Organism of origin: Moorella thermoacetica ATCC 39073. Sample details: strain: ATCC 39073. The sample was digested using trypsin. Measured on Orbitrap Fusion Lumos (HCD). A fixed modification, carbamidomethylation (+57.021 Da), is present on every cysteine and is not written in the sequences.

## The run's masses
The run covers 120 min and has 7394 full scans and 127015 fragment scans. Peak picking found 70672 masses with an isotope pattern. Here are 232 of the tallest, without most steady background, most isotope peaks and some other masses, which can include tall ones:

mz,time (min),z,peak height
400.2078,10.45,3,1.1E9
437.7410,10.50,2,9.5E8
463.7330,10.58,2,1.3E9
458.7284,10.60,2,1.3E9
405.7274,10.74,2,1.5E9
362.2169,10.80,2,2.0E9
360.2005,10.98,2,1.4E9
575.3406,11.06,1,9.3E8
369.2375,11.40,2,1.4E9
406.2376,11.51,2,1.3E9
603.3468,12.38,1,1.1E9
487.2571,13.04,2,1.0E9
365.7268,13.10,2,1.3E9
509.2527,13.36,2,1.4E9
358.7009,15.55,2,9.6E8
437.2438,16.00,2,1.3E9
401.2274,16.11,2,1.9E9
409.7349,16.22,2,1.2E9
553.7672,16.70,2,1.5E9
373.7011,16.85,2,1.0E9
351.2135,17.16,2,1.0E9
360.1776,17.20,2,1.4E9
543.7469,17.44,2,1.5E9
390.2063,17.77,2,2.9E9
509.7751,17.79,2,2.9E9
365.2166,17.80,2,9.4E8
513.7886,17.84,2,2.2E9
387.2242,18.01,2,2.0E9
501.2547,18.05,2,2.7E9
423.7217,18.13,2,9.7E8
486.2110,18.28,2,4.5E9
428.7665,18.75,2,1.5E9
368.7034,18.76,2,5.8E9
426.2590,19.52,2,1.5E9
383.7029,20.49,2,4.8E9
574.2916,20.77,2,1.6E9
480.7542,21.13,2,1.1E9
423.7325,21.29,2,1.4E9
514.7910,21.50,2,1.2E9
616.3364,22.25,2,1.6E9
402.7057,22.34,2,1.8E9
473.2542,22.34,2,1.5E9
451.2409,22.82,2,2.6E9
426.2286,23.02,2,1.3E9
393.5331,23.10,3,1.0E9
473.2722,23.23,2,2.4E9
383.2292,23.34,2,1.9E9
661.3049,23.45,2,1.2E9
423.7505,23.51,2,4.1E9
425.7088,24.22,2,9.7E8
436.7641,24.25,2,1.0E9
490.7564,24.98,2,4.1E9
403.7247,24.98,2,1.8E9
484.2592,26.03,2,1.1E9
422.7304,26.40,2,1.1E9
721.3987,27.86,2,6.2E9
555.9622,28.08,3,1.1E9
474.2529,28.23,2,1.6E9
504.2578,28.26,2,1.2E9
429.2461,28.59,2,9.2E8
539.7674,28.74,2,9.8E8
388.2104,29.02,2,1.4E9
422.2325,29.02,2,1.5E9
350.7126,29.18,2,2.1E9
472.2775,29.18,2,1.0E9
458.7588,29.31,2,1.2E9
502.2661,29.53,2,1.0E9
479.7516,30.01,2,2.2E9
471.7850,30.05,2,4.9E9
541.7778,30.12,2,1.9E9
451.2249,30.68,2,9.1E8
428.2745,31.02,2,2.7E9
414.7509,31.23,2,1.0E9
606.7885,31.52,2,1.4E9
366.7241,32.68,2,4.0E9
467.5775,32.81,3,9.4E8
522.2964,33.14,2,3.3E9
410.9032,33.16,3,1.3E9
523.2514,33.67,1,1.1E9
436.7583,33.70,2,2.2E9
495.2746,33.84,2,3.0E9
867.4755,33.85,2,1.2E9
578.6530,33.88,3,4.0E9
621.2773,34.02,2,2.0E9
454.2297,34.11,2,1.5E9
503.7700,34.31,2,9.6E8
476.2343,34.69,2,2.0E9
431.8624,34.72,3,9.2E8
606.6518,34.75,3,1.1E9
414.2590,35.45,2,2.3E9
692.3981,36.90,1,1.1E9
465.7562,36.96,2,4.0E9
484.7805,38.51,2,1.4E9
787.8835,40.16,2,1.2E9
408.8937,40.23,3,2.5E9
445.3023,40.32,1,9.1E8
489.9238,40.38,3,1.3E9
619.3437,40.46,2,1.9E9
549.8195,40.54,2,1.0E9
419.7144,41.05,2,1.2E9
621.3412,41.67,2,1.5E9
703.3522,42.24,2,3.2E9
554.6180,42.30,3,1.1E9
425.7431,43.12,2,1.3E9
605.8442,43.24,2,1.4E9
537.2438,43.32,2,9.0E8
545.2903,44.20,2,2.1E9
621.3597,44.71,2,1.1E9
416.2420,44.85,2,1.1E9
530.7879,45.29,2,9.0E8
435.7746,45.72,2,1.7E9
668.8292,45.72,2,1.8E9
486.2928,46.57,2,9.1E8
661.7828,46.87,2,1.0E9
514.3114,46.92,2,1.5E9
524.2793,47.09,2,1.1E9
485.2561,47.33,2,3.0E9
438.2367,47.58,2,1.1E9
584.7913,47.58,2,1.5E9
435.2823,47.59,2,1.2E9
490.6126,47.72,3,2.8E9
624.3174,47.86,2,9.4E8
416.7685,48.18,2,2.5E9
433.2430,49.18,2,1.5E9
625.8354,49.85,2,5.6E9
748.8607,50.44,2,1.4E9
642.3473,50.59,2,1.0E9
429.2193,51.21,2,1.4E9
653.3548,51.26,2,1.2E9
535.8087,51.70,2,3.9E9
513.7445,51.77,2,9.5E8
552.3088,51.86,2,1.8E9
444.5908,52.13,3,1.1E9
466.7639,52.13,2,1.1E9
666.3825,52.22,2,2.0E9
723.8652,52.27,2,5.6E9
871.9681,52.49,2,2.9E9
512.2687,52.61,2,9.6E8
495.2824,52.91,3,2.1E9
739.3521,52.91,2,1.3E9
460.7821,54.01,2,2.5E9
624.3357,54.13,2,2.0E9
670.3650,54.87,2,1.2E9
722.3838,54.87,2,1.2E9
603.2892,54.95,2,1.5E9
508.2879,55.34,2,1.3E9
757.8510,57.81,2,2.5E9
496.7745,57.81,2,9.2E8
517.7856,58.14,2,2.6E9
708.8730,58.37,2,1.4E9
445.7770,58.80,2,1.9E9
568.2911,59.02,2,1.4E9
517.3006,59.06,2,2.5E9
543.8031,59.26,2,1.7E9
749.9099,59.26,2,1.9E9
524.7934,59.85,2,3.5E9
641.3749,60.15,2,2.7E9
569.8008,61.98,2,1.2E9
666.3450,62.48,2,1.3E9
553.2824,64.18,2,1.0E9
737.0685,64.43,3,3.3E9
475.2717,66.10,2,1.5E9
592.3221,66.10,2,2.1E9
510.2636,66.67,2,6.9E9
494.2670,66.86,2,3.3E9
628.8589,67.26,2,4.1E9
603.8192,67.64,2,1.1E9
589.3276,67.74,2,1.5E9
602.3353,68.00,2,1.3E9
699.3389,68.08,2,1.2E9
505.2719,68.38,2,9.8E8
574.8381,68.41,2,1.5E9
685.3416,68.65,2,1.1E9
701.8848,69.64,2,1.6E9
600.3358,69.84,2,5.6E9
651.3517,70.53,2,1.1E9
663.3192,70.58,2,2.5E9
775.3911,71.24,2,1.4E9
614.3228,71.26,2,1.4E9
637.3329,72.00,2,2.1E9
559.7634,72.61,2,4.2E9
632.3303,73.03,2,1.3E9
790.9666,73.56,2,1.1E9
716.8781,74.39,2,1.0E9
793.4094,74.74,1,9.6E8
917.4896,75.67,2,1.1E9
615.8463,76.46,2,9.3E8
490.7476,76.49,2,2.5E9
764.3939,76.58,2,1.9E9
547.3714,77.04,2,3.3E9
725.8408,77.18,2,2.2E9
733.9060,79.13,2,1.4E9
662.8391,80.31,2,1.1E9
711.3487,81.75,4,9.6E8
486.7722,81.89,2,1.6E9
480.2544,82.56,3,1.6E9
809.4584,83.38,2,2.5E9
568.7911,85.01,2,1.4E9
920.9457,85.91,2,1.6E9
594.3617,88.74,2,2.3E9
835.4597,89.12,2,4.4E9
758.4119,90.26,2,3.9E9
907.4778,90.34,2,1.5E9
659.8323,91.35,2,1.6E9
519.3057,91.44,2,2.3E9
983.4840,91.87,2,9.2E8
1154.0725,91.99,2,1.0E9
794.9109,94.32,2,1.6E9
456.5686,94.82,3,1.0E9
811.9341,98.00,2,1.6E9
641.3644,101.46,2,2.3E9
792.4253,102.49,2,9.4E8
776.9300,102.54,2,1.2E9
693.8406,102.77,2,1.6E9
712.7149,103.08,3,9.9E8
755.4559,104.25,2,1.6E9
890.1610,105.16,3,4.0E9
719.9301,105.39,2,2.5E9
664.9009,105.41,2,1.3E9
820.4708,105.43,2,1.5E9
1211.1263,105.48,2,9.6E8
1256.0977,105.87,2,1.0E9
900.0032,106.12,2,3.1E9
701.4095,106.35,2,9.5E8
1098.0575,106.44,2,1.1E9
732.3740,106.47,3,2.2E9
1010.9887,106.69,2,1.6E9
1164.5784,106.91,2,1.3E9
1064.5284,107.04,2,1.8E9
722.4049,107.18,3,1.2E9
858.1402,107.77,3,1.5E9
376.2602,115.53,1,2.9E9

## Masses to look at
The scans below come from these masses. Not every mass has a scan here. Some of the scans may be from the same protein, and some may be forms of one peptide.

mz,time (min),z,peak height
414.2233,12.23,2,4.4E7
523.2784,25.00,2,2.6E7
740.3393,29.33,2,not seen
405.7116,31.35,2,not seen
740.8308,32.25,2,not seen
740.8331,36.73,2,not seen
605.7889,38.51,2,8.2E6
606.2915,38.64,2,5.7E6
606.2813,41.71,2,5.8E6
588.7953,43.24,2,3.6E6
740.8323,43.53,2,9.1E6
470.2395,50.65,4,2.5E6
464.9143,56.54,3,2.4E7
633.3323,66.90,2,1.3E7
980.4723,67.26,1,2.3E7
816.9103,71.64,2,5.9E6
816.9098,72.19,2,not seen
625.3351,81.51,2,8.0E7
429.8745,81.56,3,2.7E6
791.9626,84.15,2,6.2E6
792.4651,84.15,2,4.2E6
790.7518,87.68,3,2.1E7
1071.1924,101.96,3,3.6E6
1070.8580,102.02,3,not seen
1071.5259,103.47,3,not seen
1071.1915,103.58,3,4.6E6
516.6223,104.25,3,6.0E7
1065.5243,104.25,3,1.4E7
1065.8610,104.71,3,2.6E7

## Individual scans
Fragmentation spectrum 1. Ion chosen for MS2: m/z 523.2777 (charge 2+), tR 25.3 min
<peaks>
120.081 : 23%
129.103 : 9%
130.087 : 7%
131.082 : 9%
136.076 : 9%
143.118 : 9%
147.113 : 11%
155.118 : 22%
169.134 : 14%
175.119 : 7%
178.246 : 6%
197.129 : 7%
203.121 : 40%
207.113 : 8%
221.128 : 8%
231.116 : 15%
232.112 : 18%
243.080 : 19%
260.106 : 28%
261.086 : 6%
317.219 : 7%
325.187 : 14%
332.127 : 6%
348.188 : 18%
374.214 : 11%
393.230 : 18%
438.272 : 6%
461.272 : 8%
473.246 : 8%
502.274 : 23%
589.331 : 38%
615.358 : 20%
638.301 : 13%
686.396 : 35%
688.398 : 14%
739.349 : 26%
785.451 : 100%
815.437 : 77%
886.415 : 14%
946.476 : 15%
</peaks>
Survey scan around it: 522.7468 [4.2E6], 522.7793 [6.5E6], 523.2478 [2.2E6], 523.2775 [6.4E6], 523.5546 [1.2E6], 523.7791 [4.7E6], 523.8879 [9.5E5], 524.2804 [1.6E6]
Leading candidate: VMEAIQAGAR (confidence 99%)
Fragment annotation: y1 175.119, a2 203.121, b2 231.116, int. MEA 332.127, y4 374.214, y5 502.274, y6 615.358, y7 686.396, y8 815.437, y9 946.476
Apparently also in the isolation window: VCPVGAISGGK [z=2] - y1 147.113, b2 260.106, y4 348.188, y5 461.272, y7 589.331, y8 688.398, y9 785.451

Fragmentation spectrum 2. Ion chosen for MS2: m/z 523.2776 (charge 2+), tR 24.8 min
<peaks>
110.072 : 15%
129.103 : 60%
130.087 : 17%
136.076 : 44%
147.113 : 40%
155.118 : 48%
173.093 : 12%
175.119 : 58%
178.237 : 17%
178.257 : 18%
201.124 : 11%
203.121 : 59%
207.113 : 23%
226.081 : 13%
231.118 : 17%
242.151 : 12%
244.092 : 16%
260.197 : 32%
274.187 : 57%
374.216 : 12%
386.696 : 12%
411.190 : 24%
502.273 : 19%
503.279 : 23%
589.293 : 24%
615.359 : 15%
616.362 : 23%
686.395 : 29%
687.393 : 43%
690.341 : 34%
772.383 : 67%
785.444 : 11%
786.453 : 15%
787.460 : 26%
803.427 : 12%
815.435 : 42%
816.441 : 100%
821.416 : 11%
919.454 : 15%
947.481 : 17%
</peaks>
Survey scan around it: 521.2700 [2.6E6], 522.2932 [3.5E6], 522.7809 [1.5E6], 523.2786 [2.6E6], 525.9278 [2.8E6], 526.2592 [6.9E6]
The same precursor as scan 1 and at about the same time. Shared peaks include that scan's b2, y1, y4, y5, y6, y7 and y8.
Leading candidate: VMEAIQAGAR (confidence 99%)
Fragment annotation: y1 175.119, a2 203.121, b2 231.118, y4 374.216, y5 502.273, y6 615.359, y7 686.395, y8 815.435

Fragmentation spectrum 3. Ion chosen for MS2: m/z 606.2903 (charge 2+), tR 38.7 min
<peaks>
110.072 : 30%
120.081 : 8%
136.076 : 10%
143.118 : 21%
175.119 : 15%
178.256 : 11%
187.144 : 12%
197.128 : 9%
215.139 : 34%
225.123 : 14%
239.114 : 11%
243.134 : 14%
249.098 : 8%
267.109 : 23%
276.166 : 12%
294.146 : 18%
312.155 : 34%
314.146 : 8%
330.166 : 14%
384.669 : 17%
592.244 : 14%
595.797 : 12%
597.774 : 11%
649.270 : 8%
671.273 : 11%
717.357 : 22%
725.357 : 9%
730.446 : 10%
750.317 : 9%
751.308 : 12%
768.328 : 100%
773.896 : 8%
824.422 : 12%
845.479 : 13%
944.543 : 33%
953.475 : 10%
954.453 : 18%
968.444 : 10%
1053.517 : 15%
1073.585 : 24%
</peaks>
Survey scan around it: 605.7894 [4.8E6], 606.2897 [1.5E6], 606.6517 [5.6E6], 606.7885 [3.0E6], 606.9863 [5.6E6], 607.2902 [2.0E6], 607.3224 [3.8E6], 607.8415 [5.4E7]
Leading candidate: ELSLPGGENHGT as its M+1 isotope (confidence 90%)
Fragment annotation: imm H 110.072, a2 215.139, b2-H2O 225.123, b2 243.134, b3-H2O 312.155, y3 314.146, b3 330.166, y8²⁺ 384.669, int. PGGENH 592.244, y7 671.273, y8-H2O 750.317, y8 768.328, y10 968.444

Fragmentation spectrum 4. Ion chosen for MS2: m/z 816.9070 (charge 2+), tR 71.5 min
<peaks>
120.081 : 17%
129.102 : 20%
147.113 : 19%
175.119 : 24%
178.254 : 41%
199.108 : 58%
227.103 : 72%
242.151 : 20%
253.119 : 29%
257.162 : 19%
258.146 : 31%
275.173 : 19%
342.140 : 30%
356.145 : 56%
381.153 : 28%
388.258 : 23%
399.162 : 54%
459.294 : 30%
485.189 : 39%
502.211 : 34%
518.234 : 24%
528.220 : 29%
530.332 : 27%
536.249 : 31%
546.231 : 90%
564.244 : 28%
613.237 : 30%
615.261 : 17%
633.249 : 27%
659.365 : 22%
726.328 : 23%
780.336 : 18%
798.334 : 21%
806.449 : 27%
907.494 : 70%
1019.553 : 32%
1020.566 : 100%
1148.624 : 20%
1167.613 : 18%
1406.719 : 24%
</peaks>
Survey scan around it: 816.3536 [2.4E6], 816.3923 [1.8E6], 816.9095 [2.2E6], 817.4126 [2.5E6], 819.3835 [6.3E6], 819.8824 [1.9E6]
Leading candidate: PEEEQLTFEAALQK (confidence 99%)
Fragment annotation: imm F 120.081, y1-H2O 129.102, y1 147.113, a2 199.108, b2 227.103, int. QL 242.151, y2-H2O 257.162, y2-NH3 258.146, y2 275.173, b3 356.145, y3 388.258, y4 459.294, b4 485.189, y5 530.332, b5 613.237, y6 659.365, b6 726.328, y7 806.449, y8 907.494, y9 1020.566, y10 1148.624, y12 1406.719

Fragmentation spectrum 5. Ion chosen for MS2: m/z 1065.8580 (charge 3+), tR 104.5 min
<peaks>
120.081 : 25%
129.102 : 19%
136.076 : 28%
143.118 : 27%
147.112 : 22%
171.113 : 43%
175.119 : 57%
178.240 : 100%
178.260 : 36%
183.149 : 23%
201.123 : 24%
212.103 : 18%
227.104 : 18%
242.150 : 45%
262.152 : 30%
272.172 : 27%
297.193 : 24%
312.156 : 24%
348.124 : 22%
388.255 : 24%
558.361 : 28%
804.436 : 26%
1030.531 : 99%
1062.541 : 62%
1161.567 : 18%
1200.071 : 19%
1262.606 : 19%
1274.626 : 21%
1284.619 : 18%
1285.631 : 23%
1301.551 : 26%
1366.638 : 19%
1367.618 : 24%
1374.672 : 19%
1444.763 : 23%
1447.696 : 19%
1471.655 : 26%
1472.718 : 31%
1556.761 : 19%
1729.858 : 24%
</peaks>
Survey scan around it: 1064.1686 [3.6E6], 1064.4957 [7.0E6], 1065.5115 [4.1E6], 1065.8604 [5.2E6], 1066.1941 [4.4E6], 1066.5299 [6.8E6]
Leading candidate: AVAMYQELRPDVVTMDITMPEMDGIAAVK as its M+1 isotope (confidence 90%)
Fragment annotation: y1-H2O 129.102, imm Y 136.076, a2 143.118, y1 147.112, b2 171.113, int. VT 201.123, int. PE 227.104, b3 242.150, int. PDV 312.156, int. TMD 348.124, y4 388.255, y6 558.361, y8 804.436, y10 1030.531, b9 1062.541, y11 1161.567, y12 1262.606, b11 1274.626, y14-H2O 1472.718, b14-NH3 1556.761

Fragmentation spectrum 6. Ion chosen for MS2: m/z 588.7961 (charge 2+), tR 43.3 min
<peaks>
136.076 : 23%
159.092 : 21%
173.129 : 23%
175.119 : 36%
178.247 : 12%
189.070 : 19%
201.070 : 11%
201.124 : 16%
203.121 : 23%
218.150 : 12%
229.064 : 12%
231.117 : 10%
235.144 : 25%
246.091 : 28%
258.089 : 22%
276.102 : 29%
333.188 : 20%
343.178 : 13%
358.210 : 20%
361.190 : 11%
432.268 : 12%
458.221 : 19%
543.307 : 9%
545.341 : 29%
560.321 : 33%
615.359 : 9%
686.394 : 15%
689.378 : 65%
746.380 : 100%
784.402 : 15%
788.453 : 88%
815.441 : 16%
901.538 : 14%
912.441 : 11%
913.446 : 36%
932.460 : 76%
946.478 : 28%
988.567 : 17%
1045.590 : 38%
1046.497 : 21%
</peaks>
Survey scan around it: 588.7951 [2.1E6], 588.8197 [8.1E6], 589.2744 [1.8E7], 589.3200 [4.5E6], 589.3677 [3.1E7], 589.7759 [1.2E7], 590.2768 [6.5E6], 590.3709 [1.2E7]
Against scan 1, the neutral mass is about 131.04 Da heavier. Shared peaks include that scan's y1, y6, y7, y8 and y9.
Leading candidate: MVMEAIQAGAR (confidence 90%)
Fragment annotation: y1 175.119, a2 203.121, b2 231.117, y6 615.359, y7 686.394, y8 815.441, y9 946.478

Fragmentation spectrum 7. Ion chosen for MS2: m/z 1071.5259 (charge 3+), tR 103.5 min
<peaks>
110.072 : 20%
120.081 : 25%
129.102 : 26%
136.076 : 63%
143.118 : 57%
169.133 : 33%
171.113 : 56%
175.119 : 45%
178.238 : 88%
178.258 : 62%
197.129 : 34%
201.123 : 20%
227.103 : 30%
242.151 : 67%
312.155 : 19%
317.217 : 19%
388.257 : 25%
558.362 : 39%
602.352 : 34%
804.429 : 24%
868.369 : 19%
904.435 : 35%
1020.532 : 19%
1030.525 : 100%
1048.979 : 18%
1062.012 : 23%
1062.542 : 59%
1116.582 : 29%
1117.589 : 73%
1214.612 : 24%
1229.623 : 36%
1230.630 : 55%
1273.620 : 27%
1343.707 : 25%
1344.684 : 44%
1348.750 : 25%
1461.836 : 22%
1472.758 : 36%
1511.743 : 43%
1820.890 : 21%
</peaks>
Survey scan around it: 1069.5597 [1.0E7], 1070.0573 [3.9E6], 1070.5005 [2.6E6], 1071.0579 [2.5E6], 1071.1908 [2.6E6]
Leading candidate: AVAMYQELRPDVVTMDITM[Oxidation]PEMDGIAAVK as its M+2 isotope (confidence 55%); or AVAMYQELRPDVVTM[Oxidation]DITMPEMDGIAAVK as its M+2 isotope (confidence 35%)
Fragment annotation for the leading candidate: y1-H2O 129.102, imm Y 136.076, a2 143.118, b2 171.113, b3 242.151, int. PDV 312.155, y3 317.217, y4 388.257, y6 558.362, y8 804.429, y10 1030.525, b9 1062.542, y12-CH4SO 1214.612, b13 1472.758

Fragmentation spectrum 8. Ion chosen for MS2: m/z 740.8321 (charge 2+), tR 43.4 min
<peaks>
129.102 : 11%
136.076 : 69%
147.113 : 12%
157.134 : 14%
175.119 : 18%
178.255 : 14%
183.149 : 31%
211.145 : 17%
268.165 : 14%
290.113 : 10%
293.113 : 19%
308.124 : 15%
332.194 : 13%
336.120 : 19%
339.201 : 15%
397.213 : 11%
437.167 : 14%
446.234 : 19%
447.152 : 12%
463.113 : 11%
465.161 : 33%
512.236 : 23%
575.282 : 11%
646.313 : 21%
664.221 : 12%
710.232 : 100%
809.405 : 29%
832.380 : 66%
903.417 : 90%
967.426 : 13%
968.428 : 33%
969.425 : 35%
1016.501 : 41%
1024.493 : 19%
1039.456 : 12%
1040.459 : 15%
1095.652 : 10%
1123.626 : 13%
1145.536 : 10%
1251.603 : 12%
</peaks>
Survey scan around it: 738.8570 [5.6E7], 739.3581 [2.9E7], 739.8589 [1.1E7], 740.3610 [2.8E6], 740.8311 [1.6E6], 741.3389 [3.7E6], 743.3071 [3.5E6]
Leading candidate: N[Deamidated]GYEIAGEAENGQK (confidence 98%)
Fragment annotation: y1-H2O 129.102, imm Y 136.076, y1 147.113, int. YE 293.113, a3 308.124, y3 332.194, b3 336.120, a4 437.167, y4 446.234, b4-H2O 447.152, b4 465.161, y5 575.282, y6 646.313, y8 832.380, y9 903.417, y10 1016.501, y11 1145.536

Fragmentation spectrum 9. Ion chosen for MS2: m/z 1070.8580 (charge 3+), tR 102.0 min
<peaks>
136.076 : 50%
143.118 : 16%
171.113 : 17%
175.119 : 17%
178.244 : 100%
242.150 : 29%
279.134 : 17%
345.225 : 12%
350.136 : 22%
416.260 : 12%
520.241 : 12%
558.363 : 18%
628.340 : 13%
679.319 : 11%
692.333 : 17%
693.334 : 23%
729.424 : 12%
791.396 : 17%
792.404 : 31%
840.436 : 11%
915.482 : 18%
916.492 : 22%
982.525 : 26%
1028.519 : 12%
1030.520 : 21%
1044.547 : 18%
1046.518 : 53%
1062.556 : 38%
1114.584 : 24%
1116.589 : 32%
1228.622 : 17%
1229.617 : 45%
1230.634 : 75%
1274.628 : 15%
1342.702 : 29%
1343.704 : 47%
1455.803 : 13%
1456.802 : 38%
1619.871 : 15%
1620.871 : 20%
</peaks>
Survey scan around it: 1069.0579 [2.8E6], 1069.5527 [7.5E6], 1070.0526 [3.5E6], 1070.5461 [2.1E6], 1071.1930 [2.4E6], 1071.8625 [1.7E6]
Leading candidate: AVAMYQELRPDVVTMDITMPEM[Oxidation]DGIAAVK (confidence 50%); or AVAMYQELRPDVVTMDITM[Oxidation]PEMDGIAAVK (confidence 5%)
Fragment annotation for the leading candidate: imm Y 136.076, a2 143.118, b2 171.113, b3 242.150, y6 558.363, y10-CH4SO 982.525, y10-H2O 1028.519, b9-H2O 1044.547, y10 1046.518, b9 1062.556, b11 1274.628

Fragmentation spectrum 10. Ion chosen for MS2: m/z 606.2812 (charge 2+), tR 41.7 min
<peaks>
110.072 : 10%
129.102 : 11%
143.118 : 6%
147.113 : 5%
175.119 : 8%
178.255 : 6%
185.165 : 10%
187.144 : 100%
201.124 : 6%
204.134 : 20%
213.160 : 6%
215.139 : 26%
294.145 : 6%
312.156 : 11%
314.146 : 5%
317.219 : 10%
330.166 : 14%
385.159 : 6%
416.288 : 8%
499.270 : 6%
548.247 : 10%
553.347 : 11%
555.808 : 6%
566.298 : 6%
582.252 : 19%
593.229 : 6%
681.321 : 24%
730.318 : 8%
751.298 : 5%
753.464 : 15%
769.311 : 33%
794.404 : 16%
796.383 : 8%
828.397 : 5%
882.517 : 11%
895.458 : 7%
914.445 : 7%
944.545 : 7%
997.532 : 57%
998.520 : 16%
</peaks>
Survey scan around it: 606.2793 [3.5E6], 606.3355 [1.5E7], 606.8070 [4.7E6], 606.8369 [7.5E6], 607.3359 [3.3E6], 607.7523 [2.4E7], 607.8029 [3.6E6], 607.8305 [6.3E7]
Leading candidate: ELSLPGGEN[Deamidated]HGT (confidence 60%)
Fragment annotation: imm H 110.072, a2 215.139, b3-H2O 312.156, y3 314.146, b3 330.166, y8²⁺ 385.159, int. PGGEN[Deamidated]H 593.229, y8-H2O 751.298, y8 769.311

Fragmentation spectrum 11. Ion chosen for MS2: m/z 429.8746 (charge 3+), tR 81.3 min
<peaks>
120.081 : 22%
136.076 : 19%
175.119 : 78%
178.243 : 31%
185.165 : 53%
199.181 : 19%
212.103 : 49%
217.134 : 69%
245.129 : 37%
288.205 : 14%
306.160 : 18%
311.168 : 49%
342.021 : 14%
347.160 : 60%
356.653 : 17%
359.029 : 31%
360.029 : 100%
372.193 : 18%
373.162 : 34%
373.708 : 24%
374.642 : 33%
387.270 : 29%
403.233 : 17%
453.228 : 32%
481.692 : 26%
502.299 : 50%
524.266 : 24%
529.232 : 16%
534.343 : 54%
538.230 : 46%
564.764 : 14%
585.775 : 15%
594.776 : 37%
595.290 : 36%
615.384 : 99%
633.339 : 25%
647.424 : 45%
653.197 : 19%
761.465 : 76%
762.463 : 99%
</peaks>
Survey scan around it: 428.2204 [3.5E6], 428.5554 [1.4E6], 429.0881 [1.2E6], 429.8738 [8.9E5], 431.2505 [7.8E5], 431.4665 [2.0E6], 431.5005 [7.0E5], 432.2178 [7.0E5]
Leading candidate: VLIVDDAAFMR + a calcium ion in place of two protons (+37.947 Da) (site open) (confidence 90%)
Fragment annotation: imm F 120.081, y1 175.119, a2 185.165, y2 306.160, y6²⁺ 374.642, y3 453.228, y8²⁺ 481.692, y4 524.266, y9-H2O²⁺ 529.232, y9²⁺ 538.230, y10-H2O²⁺ 585.775, y10²⁺ 594.776

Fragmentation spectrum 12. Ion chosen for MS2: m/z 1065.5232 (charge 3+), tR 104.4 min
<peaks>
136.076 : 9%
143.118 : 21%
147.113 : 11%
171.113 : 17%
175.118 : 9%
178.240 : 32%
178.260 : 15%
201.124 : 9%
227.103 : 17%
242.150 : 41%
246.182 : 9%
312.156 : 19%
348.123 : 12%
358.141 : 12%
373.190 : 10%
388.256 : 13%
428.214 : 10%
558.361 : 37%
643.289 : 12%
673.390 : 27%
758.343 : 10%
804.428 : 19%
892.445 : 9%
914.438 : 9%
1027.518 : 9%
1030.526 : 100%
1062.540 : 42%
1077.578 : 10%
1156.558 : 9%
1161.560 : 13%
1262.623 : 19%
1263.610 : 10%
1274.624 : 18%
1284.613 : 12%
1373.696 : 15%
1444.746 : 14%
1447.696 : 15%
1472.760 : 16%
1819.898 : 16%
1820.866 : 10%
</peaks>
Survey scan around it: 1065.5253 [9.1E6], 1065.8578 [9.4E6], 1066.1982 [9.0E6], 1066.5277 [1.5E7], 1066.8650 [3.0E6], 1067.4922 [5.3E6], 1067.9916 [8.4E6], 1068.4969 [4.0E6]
Leading candidate: AVAMYQELRPDVVTMDITMPEMDGIAAVK (confidence 99%)
Fragment annotation: imm Y 136.076, a2 143.118, y1 147.113, b2 171.113, int. VT 201.124, int. PE 227.103, b3 242.150, y2 246.182, int. PDV 312.156, int. TMD 348.123, int. MPE 358.141, b4 373.190, y4 388.256, y6 558.361, y7 673.390, y8 804.428, y10 1030.526, b9 1062.540, y11 1161.560, y12 1262.623, b11 1274.624, b12 1373.696, b13 1472.760, b16 1819.898

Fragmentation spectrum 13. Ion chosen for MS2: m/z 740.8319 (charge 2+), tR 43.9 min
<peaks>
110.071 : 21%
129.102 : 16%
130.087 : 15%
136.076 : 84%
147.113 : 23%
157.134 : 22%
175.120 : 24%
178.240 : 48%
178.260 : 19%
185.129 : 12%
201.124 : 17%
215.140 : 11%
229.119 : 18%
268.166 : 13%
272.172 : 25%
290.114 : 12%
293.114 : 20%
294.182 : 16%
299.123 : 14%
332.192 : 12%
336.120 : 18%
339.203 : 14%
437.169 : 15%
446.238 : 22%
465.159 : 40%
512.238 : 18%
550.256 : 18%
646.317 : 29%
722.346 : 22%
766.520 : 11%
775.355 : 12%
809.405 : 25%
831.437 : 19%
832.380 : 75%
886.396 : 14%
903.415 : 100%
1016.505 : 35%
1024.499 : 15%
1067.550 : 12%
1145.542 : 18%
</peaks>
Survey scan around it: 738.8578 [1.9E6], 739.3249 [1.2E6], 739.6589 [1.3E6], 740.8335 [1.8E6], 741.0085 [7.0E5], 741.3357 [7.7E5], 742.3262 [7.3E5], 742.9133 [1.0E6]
The same precursor as scan 8. Recurring here: scan 8's y1, y3, y4, y6, y8, y9, y10 and y11.
Leading candidate: N[Deamidated]GYEIAGEAENGQK (confidence 98%)
Fragment annotation: y1-H2O 129.102, y1-NH3 130.087, imm Y 136.076, y1 147.113, int. IA-CO 157.134, int. IA 185.129, int. YE 293.114, y3 332.192, b3 336.120, a4 437.169, y4 446.238, b4 465.159, y6 646.317, y7 775.355, y8 832.380, y9-NH3 886.396, y9 903.415, y10 1016.505, y11 1145.542

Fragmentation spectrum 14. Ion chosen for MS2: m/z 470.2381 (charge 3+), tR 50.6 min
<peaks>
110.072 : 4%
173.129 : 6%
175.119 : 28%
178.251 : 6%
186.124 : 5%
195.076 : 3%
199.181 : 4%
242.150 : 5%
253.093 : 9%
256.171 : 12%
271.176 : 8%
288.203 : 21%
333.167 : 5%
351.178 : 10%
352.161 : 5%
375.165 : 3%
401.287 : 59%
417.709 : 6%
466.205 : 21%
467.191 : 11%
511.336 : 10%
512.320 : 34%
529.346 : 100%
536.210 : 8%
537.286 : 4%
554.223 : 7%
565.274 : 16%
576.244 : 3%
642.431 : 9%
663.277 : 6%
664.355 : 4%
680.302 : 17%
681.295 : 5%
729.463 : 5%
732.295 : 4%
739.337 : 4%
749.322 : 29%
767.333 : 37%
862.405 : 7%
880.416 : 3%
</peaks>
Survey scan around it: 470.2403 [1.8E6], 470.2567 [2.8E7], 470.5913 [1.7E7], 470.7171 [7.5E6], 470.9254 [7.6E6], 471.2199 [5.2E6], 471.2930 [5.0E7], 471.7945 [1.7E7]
Leading candidate: unassigned
Some peaks fit a peptide that may have been co-isolated: NVHDVDSLQLIR [z=3] - y1 175.119, y2 288.203, b3 351.178, y3 401.287, b4 466.205, y4 529.346, b5 565.274, y5 642.431, b6 680.302, y6 729.463, b7 767.333, b8 880.416

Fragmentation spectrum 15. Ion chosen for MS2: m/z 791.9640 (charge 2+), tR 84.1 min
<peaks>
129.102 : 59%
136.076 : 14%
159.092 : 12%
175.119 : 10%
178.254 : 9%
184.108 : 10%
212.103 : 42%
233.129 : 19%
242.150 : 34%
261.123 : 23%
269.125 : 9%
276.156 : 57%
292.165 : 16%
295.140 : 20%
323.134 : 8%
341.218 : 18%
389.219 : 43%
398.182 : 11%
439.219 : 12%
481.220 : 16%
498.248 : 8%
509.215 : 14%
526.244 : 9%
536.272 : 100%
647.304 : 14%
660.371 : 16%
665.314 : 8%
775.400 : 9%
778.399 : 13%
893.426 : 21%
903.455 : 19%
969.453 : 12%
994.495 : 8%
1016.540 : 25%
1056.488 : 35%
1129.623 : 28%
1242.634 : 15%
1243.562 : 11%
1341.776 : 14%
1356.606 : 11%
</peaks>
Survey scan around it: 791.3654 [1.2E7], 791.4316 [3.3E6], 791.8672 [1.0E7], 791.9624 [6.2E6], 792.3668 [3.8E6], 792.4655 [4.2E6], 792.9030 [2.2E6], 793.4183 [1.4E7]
Leading candidate: LQVILLQDGEVVTR (confidence 65%); or LQVLLLQDGEVVTR (confidence 35%)
Fragment annotation for the leading candidate: y1 175.119, b2 242.150, b3 341.218, y6 660.371, y7 775.400, y8 903.455, y9 1016.540, y10 1129.623, y12 1341.776
Apparently also in the isolation window: AGPNWYDLEPYKE [z=2] - y2 276.156, y3 439.219, b5 526.244, y4 536.272, y5 665.314, y6 778.399, y7 893.426, y8 1056.488, y10 1356.606

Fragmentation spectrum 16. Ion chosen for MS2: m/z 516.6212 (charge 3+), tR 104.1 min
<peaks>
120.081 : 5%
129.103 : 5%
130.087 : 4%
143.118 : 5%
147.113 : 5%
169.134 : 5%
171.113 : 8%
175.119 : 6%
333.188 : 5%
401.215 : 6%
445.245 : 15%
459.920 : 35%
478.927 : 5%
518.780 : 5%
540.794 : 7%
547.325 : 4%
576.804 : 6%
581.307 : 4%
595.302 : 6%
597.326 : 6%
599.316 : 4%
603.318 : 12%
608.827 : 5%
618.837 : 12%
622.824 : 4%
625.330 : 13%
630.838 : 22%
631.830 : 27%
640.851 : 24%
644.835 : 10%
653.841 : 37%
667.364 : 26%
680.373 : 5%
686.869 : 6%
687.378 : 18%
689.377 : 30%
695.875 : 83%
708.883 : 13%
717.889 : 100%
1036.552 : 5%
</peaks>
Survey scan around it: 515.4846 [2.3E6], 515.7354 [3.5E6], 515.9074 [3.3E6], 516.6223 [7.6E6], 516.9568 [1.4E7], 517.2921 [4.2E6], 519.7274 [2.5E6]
Leading candidate: unidentified

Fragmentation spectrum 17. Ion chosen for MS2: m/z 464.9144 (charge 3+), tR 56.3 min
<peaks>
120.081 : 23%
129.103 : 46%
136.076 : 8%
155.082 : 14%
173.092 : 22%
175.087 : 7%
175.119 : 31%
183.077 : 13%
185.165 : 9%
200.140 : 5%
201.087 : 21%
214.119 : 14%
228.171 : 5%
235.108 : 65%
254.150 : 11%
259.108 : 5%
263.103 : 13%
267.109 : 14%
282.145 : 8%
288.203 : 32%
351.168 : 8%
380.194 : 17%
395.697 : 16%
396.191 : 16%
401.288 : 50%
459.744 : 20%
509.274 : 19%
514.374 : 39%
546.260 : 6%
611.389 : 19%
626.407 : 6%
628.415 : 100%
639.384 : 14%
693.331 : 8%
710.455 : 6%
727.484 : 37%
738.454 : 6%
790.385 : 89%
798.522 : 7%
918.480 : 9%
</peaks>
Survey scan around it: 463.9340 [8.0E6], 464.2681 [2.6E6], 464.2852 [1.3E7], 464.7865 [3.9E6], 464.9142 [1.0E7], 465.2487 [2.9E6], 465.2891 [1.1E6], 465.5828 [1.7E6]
Leading candidate: DFIVKPFQQDR (confidence 99%)
Fragment annotation: imm F 120.081, y1 175.119, a2 235.108, b2 263.103, y6²⁺ 395.697, y7²⁺ 459.744, y8²⁺ 509.274, y4 546.260, y5 693.331, y6 790.385, y7 918.480

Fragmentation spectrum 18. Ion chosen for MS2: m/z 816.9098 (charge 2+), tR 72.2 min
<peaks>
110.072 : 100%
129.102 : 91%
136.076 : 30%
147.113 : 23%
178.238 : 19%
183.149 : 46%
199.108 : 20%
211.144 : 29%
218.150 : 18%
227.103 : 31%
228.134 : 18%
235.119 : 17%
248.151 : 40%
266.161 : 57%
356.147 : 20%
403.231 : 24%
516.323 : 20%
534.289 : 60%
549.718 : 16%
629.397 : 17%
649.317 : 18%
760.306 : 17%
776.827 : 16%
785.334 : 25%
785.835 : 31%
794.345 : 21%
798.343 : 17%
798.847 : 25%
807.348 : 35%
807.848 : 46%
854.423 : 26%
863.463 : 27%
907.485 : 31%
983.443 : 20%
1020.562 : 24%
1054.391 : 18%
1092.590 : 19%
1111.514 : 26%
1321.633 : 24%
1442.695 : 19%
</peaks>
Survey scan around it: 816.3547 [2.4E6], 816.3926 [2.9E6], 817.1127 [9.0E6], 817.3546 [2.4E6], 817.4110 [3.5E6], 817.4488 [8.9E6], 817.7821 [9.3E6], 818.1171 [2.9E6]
The same precursor as scan 4. Recurring here: that scan's b2, b3, y1, y8 and y9.
Leading candidate: PEEEQLTFEAALQK (confidence 90%)
Fragment annotation: y1-H2O 129.102, y1 147.113, a2 199.108, b2 227.103, b3 356.147, y8 907.485, y9 1020.562

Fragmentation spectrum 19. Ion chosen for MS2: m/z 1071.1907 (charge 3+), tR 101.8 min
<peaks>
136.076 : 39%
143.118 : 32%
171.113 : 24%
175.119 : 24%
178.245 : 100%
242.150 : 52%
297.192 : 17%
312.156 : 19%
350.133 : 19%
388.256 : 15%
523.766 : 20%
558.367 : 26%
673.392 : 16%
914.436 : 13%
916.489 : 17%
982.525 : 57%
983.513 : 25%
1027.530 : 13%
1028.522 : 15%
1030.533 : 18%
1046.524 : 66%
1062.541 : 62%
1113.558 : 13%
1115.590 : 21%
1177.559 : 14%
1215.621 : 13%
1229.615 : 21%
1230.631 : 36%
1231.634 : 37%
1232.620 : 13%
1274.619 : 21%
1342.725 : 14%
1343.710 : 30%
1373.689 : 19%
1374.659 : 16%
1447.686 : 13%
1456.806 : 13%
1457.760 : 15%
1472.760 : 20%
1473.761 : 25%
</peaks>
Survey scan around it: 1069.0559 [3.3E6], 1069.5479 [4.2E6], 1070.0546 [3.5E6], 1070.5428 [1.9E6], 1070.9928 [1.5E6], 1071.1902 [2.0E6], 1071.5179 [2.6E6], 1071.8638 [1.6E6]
Leading candidate: AVAMYQELRPDVVTMDITMPEM[Oxidation]DGIAAVK as its M+1 isotope (confidence 85%)
Fragment annotation: imm Y 136.076, a2 143.118, b2 171.113, b3 242.150, int. PDV 312.156, y4 388.256, y10²⁺ 523.766, y6 558.367, y7 673.392, y10-CH4SO 982.525, y10-H2O 1028.522, y10 1046.524, b9 1062.541, y11-CH4SO 1113.558, y11 1177.559, b11 1274.619, b12 1373.689, y13-NH3 1374.659, b26²⁺ 1447.686, b13 1472.760, b13 isotope 1473.761

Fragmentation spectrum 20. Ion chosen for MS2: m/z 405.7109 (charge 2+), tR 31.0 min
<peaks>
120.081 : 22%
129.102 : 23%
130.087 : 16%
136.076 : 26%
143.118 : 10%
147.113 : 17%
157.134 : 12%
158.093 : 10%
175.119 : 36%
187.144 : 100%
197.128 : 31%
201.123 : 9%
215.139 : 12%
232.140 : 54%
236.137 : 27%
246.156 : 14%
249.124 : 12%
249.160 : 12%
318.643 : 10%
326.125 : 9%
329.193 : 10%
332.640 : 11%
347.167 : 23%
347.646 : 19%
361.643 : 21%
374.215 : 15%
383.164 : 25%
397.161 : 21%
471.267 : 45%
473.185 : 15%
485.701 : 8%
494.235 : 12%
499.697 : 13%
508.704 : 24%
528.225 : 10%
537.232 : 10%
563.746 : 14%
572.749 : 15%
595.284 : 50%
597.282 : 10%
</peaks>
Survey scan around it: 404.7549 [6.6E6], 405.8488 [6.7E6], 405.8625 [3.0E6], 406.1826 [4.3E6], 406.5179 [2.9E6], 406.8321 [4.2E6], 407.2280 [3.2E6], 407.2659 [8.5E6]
Leading candidate: [Gln->pyro-Glu]-QIDPQAR (confidence 98%)
Fragment annotation: y1-NH3 158.093, y1 175.119, a2 197.128, y4²⁺ 236.137, y2 246.156, y3 374.215, y4 471.267

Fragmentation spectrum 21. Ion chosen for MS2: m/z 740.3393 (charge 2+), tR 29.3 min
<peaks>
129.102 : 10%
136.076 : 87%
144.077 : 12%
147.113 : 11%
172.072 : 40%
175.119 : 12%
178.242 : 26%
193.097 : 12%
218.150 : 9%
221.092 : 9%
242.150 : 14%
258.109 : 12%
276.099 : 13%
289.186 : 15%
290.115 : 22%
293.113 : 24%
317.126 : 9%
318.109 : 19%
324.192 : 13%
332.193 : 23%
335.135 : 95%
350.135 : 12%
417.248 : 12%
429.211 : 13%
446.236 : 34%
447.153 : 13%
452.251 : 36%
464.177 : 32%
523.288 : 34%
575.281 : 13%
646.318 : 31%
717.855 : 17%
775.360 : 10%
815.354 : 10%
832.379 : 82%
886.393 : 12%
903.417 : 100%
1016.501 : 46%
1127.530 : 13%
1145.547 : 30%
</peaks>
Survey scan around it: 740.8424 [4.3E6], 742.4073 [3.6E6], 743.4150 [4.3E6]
Relative to scan 13, this peptide measures about 0.99 Da lighter. Recurring here: that scan's y3, y4, y6, y7, y8, y9, y10 and y11. Moved by the same mass: scan 13's b3 to 335.135, b4 to 464.177.
Leading candidate: NGYEIAGEAENGQK (confidence 99%)
Fragment annotation: y1-H2O 129.102, imm Y 136.076, a2 144.077, y1 147.113, b2 172.072, int. GY-CO 193.097, int. GY 221.092, int. IAG 242.150, int. AGE 258.109, int. YE 293.113, b3-H2O 317.126, b3-NH3 318.109, y3 332.193, b3 335.135, int. GYE 350.135, y4-NH3 429.211, y4 446.236, b4-NH3 447.153, b4 464.177, y5 575.281, y6 646.318, y7 775.360, y8-NH3 815.354, y8 832.379, y9-NH3 886.393, y9 903.417, y10 1016.501, y11-H2O 1127.530, y11 1145.547

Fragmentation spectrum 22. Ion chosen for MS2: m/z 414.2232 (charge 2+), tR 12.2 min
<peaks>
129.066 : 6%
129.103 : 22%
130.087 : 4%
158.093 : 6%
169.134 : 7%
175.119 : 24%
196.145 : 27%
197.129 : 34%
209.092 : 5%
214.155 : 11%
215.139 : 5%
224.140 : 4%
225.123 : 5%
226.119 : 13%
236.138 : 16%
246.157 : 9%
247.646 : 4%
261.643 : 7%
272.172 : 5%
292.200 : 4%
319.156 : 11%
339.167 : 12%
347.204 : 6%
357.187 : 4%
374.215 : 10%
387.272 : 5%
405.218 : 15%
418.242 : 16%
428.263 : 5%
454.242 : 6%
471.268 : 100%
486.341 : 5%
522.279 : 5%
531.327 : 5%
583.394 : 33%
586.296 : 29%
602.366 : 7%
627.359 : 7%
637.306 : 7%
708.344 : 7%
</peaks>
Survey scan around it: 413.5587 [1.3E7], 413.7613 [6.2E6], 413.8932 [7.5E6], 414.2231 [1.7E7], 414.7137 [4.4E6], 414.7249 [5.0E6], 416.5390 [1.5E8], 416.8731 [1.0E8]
Compared with scan 20, this peptide measures about 17.02 Da heavier. The peaks in common include scan 20's y1, y2, y3, y4 and y4²⁺.
Leading candidate: QIDPQAR (confidence 99%)
Fragment annotation: y1-NH3 158.093, y1 175.119, a2 214.155, b2-H2O 224.140, b2-NH3 225.123, int. PQ 226.119, y4²⁺ 236.138, y2 246.157, b3-H2O 339.167, y3-NH3 357.187, y3 374.215, precursor-H2O²⁺ 405.218, y4-NH3 454.242, y4 471.268, y5 586.296
Apparently also in the isolation window: HRVEDALAATR [z=3] - y3 347.204, y4 418.242, b4 522.279, y5 531.327, y6 602.366, b5 637.306, b6 708.344

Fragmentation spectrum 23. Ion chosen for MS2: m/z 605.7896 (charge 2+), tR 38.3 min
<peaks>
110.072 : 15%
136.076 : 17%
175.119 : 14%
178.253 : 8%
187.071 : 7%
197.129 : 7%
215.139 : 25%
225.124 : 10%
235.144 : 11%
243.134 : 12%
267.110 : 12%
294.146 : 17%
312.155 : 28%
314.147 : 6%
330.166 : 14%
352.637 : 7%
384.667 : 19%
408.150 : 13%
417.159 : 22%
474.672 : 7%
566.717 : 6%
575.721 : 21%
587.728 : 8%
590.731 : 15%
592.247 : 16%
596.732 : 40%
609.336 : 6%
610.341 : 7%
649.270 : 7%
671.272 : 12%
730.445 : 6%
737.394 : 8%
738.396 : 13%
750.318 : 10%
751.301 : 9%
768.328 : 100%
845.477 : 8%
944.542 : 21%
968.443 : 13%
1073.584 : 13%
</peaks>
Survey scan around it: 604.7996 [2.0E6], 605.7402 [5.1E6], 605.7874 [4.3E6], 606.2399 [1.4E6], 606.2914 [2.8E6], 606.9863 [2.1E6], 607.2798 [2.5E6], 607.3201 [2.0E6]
Leading candidate: ELSLPGGENHGT (confidence 90%)
Fragment annotation: imm H 110.072, int. GE 187.071, a2 215.139, b2-H2O 225.124, b2 243.134, b3-H2O 312.155, y3 314.147, b3 330.166, y8²⁺ 384.667, int. PGGENH 592.247, y7 671.272, y8-H2O 750.318, y8-NH3 751.301, y8 768.328, y10 968.443
Apparently also in the isolation window: HEVDILVETR [z=2] - y1 175.119, b2 267.110, y6 730.445, y7 845.477, y8 944.542, y9 1073.584

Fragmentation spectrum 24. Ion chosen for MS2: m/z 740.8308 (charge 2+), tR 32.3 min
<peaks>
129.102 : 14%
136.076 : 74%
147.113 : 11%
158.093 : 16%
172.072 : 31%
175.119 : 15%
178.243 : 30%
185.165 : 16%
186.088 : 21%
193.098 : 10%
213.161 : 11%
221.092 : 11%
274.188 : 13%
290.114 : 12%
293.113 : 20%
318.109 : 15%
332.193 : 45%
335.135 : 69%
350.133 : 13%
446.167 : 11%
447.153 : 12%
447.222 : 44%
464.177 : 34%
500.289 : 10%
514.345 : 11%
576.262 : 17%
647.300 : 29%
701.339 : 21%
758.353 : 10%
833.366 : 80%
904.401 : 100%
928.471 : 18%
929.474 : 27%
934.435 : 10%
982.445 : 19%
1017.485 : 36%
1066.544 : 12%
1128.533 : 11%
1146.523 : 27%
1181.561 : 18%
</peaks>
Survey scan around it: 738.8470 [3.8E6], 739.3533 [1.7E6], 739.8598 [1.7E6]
Against scan 21, this peptide measures about 0.98 Da heavier. The peaks in common include scan 21's b2, b3, b4, y1 and y3. Moved by the same mass: that scan's y4 to 447.222, y5 to 576.262, y6 to 647.300, y8 to 833.366, y9 to 904.401.
Leading candidate: NGYEIAGEAEN[Deamidated]GQK (confidence 99%)
Fragment annotation: y1-H2O 129.102, imm Y 136.076, y1 147.113, int. GQ-CO 158.093, b2 172.072, int. GQ 186.088, int. GY-CO 193.098, int. GY 221.092, int. YE 293.113, b3-NH3 318.109, y3 332.193, b3 335.135, int. GYE 350.133, b4-H2O 446.167, b4-NH3 447.153, y4 447.222, b4 464.177, y5 576.262, y6 647.300, y8 833.366, y9 904.401, y10 1017.485, y11 1146.523

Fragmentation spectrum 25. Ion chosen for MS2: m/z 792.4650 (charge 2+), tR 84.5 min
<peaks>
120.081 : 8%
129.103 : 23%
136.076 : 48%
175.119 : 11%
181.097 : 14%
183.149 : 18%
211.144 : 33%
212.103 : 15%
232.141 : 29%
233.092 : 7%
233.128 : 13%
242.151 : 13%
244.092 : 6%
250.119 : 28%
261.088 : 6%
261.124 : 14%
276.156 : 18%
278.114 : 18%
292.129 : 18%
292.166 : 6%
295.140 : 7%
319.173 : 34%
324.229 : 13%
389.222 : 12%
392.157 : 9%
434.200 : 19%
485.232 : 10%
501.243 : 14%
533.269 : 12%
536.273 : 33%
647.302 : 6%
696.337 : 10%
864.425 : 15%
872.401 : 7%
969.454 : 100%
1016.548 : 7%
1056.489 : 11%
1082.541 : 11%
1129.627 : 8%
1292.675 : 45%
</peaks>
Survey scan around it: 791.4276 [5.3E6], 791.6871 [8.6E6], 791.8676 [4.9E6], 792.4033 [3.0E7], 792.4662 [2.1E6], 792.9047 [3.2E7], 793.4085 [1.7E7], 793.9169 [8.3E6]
Leading candidate: LQVILLQDGEVVTR as its M+1 isotope (confidence 35%); or LQVLLLQDGEVVTR as its M+1 isotope (confidence 20%)
Fragment annotation for the leading candidate: y1 175.119, b2 242.151, y9 1016.548, y10 1129.627

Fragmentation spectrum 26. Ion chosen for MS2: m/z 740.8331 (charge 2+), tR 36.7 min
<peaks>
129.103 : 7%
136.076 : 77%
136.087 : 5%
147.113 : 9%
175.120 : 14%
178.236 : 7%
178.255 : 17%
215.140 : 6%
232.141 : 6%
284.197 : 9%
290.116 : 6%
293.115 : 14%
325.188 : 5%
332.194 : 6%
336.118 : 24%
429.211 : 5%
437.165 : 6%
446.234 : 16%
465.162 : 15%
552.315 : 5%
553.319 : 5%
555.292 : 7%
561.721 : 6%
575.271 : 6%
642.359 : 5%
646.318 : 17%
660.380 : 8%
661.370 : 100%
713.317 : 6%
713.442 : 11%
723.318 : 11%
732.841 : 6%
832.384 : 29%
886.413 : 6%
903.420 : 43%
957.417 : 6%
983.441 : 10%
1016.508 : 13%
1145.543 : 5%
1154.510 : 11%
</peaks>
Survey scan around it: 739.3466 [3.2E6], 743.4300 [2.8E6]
The same precursor as scan 8, but 7 min earlier. Recurring here: that scan's y3, y4, y5, y6, y8, y9, y10 and y11.
Leading candidate: N[Deamidated]GYEIAGEAENGQK (confidence 90%)
Fragment annotation: y1-H2O 129.103, imm Y 136.076, y1 147.113, int. YE 293.115, y3 332.194, b3 336.118, y4-NH3 429.211, a4 437.165, y4 446.234, b4 465.162, y5 575.271, y6 646.318, y8 832.384, y9 903.420, y10 1016.508, y11 1145.543

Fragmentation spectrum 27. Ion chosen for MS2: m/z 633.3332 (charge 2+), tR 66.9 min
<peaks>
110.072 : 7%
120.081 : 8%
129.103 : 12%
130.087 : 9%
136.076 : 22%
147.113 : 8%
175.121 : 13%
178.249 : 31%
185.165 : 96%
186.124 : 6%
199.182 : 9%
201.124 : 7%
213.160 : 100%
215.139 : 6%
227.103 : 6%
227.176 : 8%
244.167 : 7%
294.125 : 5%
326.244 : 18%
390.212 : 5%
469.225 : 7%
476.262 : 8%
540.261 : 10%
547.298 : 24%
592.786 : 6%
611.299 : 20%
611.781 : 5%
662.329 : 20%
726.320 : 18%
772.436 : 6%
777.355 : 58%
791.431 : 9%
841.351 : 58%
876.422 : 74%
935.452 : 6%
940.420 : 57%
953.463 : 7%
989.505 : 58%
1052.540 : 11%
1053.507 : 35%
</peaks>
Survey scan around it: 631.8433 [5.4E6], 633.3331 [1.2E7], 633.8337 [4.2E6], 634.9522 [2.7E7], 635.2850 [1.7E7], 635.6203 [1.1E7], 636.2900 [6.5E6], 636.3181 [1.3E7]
Leading candidate: VLIVDDAAFM[Oxidation]R (confidence 99%)
Fragment annotation: imm F 120.081, y1 175.121, a2 185.165, int. LI-CO 199.182, b2 213.160, int. LI 227.176, b3 326.244, y3 469.225, y4-CH4SO 476.262, y4 540.261, y5-CH4SO 547.298, y5 611.299, y6-CH4SO 662.329, y6 726.320, y7-CH4SO 777.355, y7 841.351, y8-CH4SO 876.422, y8 940.420, y9-CH4SO 989.505, y9 1053.507

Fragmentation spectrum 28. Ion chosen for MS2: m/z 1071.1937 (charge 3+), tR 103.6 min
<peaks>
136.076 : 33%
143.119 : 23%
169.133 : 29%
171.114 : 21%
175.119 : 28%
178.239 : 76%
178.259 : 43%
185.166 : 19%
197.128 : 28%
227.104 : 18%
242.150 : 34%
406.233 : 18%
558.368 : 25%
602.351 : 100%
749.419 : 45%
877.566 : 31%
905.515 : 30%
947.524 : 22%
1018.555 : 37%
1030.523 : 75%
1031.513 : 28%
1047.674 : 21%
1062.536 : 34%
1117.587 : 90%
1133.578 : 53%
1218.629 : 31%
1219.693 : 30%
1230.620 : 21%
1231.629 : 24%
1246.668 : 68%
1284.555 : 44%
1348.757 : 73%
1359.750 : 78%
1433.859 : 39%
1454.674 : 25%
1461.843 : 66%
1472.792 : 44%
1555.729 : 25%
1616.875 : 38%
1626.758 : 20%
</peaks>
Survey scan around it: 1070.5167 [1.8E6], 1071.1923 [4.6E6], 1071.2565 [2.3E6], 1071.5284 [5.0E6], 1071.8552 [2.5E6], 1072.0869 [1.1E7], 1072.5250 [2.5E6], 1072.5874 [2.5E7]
Leading candidate: AVAMYQELRPDVVTMDITM[Oxidation]PEMDGIAAVK as its M+1 isotope (confidence 30%); or AVAMYQELRPDVVTM[Oxidation]DITMPEMDGIAAVK as its M+1 isotope (confidence 25%)
Fragment annotation for the leading candidate: imm Y 136.076, a2 143.119, b2 171.114, b3 242.150, y6 558.368, y10 1030.523, b9 1062.536

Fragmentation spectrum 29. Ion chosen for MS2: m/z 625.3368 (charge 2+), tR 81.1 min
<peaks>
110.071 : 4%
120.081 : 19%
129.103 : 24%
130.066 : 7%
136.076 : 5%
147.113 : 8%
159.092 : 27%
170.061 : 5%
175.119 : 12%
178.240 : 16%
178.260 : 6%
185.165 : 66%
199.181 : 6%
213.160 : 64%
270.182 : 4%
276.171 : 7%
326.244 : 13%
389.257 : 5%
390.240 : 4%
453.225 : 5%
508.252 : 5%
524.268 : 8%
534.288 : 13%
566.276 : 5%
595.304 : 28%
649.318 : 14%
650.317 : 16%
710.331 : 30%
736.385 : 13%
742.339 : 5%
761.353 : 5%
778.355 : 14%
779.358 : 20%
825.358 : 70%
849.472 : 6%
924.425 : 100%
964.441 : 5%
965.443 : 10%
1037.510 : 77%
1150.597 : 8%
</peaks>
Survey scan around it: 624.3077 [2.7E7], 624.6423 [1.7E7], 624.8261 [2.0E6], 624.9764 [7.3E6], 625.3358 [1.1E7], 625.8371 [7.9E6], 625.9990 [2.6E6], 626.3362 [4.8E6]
Against scan 27, the neutral mass is about 15.99 Da lighter. The peaks in common include scan 27's b2, b3 and y1. Moved by the same mass: that scan's y3 to 453.225, y4 to 524.268, y5 to 595.304, y6 to 710.331, y7 to 825.358.
Leading candidate: VLIVDDAAFMR (confidence 99%)
Fragment annotation: imm F 120.081, y1 175.119, a2 185.165, b2 213.160, b3 326.244, y3 453.225, y4 524.268, y5 595.304, y6 710.331, y7 825.358, y8 924.425, y9 1037.510, y10 1150.597

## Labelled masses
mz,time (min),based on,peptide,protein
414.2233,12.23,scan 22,QIDPQAR,Stage 0 sporulation protein A homolog (Q2RKB8)
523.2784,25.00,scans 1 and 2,VMEAIQAGAR,Stage 0 sporulation protein A homolog (Q2RKB8)
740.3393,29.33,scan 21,NGYEIAGEAENGQK,Stage 0 sporulation protein A homolog (Q2RKB8)
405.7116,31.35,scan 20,[Gln->pyro-Glu]-QIDPQAR,Stage 0 sporulation protein A homolog (Q2RKB8)
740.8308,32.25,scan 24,NGYEIAGEAEN[Deamidated]GQK,Stage 0 sporulation protein A homolog (Q2RKB8)
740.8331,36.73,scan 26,N[Deamidated]GYEIAGEAENGQK,Stage 0 sporulation protein A homolog (Q2RKB8)
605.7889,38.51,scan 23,ELSLPGGENHGT,xseB
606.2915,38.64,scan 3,ELSLPGGENHGT as its M+1 isotope,xseB
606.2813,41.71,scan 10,ELSLPGGEN[Deamidated]HGT (uncertain),"xseB, if the peptide is right"
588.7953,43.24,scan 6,MVMEAIQAGAR,Stage 0 sporulation protein A homolog (Q2RKB8)
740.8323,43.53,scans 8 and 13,N[Deamidated]GYEIAGEAENGQK,Stage 0 sporulation protein A homolog (Q2RKB8)
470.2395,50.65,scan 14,unlabelled,-
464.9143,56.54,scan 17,DFIVKPFQQDR,Stage 0 sporulation protein A homolog (Q2RKB8)
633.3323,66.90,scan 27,VLIVDDAAFM[Oxidation]R,Stage 0 sporulation protein A homolog (Q2RKB8)
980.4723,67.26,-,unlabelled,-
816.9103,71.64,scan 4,PEEEQLTFEAALQK,xseB
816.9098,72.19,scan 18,PEEEQLTFEAALQK,xseB
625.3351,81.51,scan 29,VLIVDDAAFMR,Stage 0 sporulation protein A homolog (Q2RKB8)
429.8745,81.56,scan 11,"VLIVDDAAFMR plus a calcium ion in place of two protons (+37.947 Da), site not determined",Stage 0 sporulation protein A homolog (Q2RKB8)
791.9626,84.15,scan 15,LQVILLQDGEVVTR (I or L uncertain),xseB
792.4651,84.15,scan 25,LQVILLQDGEVVTR as its M+1 isotope (only a guess),"xseB, if the peptide is right"
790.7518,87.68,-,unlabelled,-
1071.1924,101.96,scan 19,AVAMYQELRPDVVTMDITMPEM[Oxidation]DGIAAVK as its M+1 isotope,Stage 0 sporulation protein A homolog (Q2RKB8)
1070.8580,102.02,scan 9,AVAMYQELRPDVVTMDITMPEM[Oxidation]DGIAAVK (uncertain),"Stage 0 sporulation protein A homolog (Q2RKB8), if the peptide is right"
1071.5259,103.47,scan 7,AVAMYQELRPDVVTMDITM[Oxidation]PEMDGIAAVK as its M+2 isotope (site uncertain),Stage 0 sporulation protein A homolog (Q2RKB8)
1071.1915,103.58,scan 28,AVAMYQELRPDVVTMDITM[Oxidation]PEMDGIAAVK as its M+1 isotope (only a guess),"Stage 0 sporulation protein A homolog (Q2RKB8), if the peptide is right"
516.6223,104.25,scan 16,unlabelled,-
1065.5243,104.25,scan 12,AVAMYQELRPDVVTMDITMPEMDGIAAVK,Stage 0 sporulation protein A homolog (Q2RKB8)
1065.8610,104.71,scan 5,AVAMYQELRPDVVTMDITMPEMDGIAAVK as its M+1 isotope,Stage 0 sporulation protein A homolog (Q2RKB8)

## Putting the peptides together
- Scans 1, 2, 5, 6, 7, 8, 11, 12, 13, 17, 19, 20, 21, 22, 24, 26, 27 and 29: 7 peptides of Stage 0 sporulation protein A homolog (Moth_0803, Q2RKB8). These scans cover residues 5-15, 25-67, 71-77 and 89-110 of its 120 residues. Scans 9 and 28 may belong here too.
- Scans 3, 4, 15, 18 and 23: 3 peptides of Exodeoxyribonuclease 7 small subunit (xseB, Q2RIB6). These scans cover residues 2-15 and 58-83 of its 83 residues. Scans 10 and 25 may belong here too.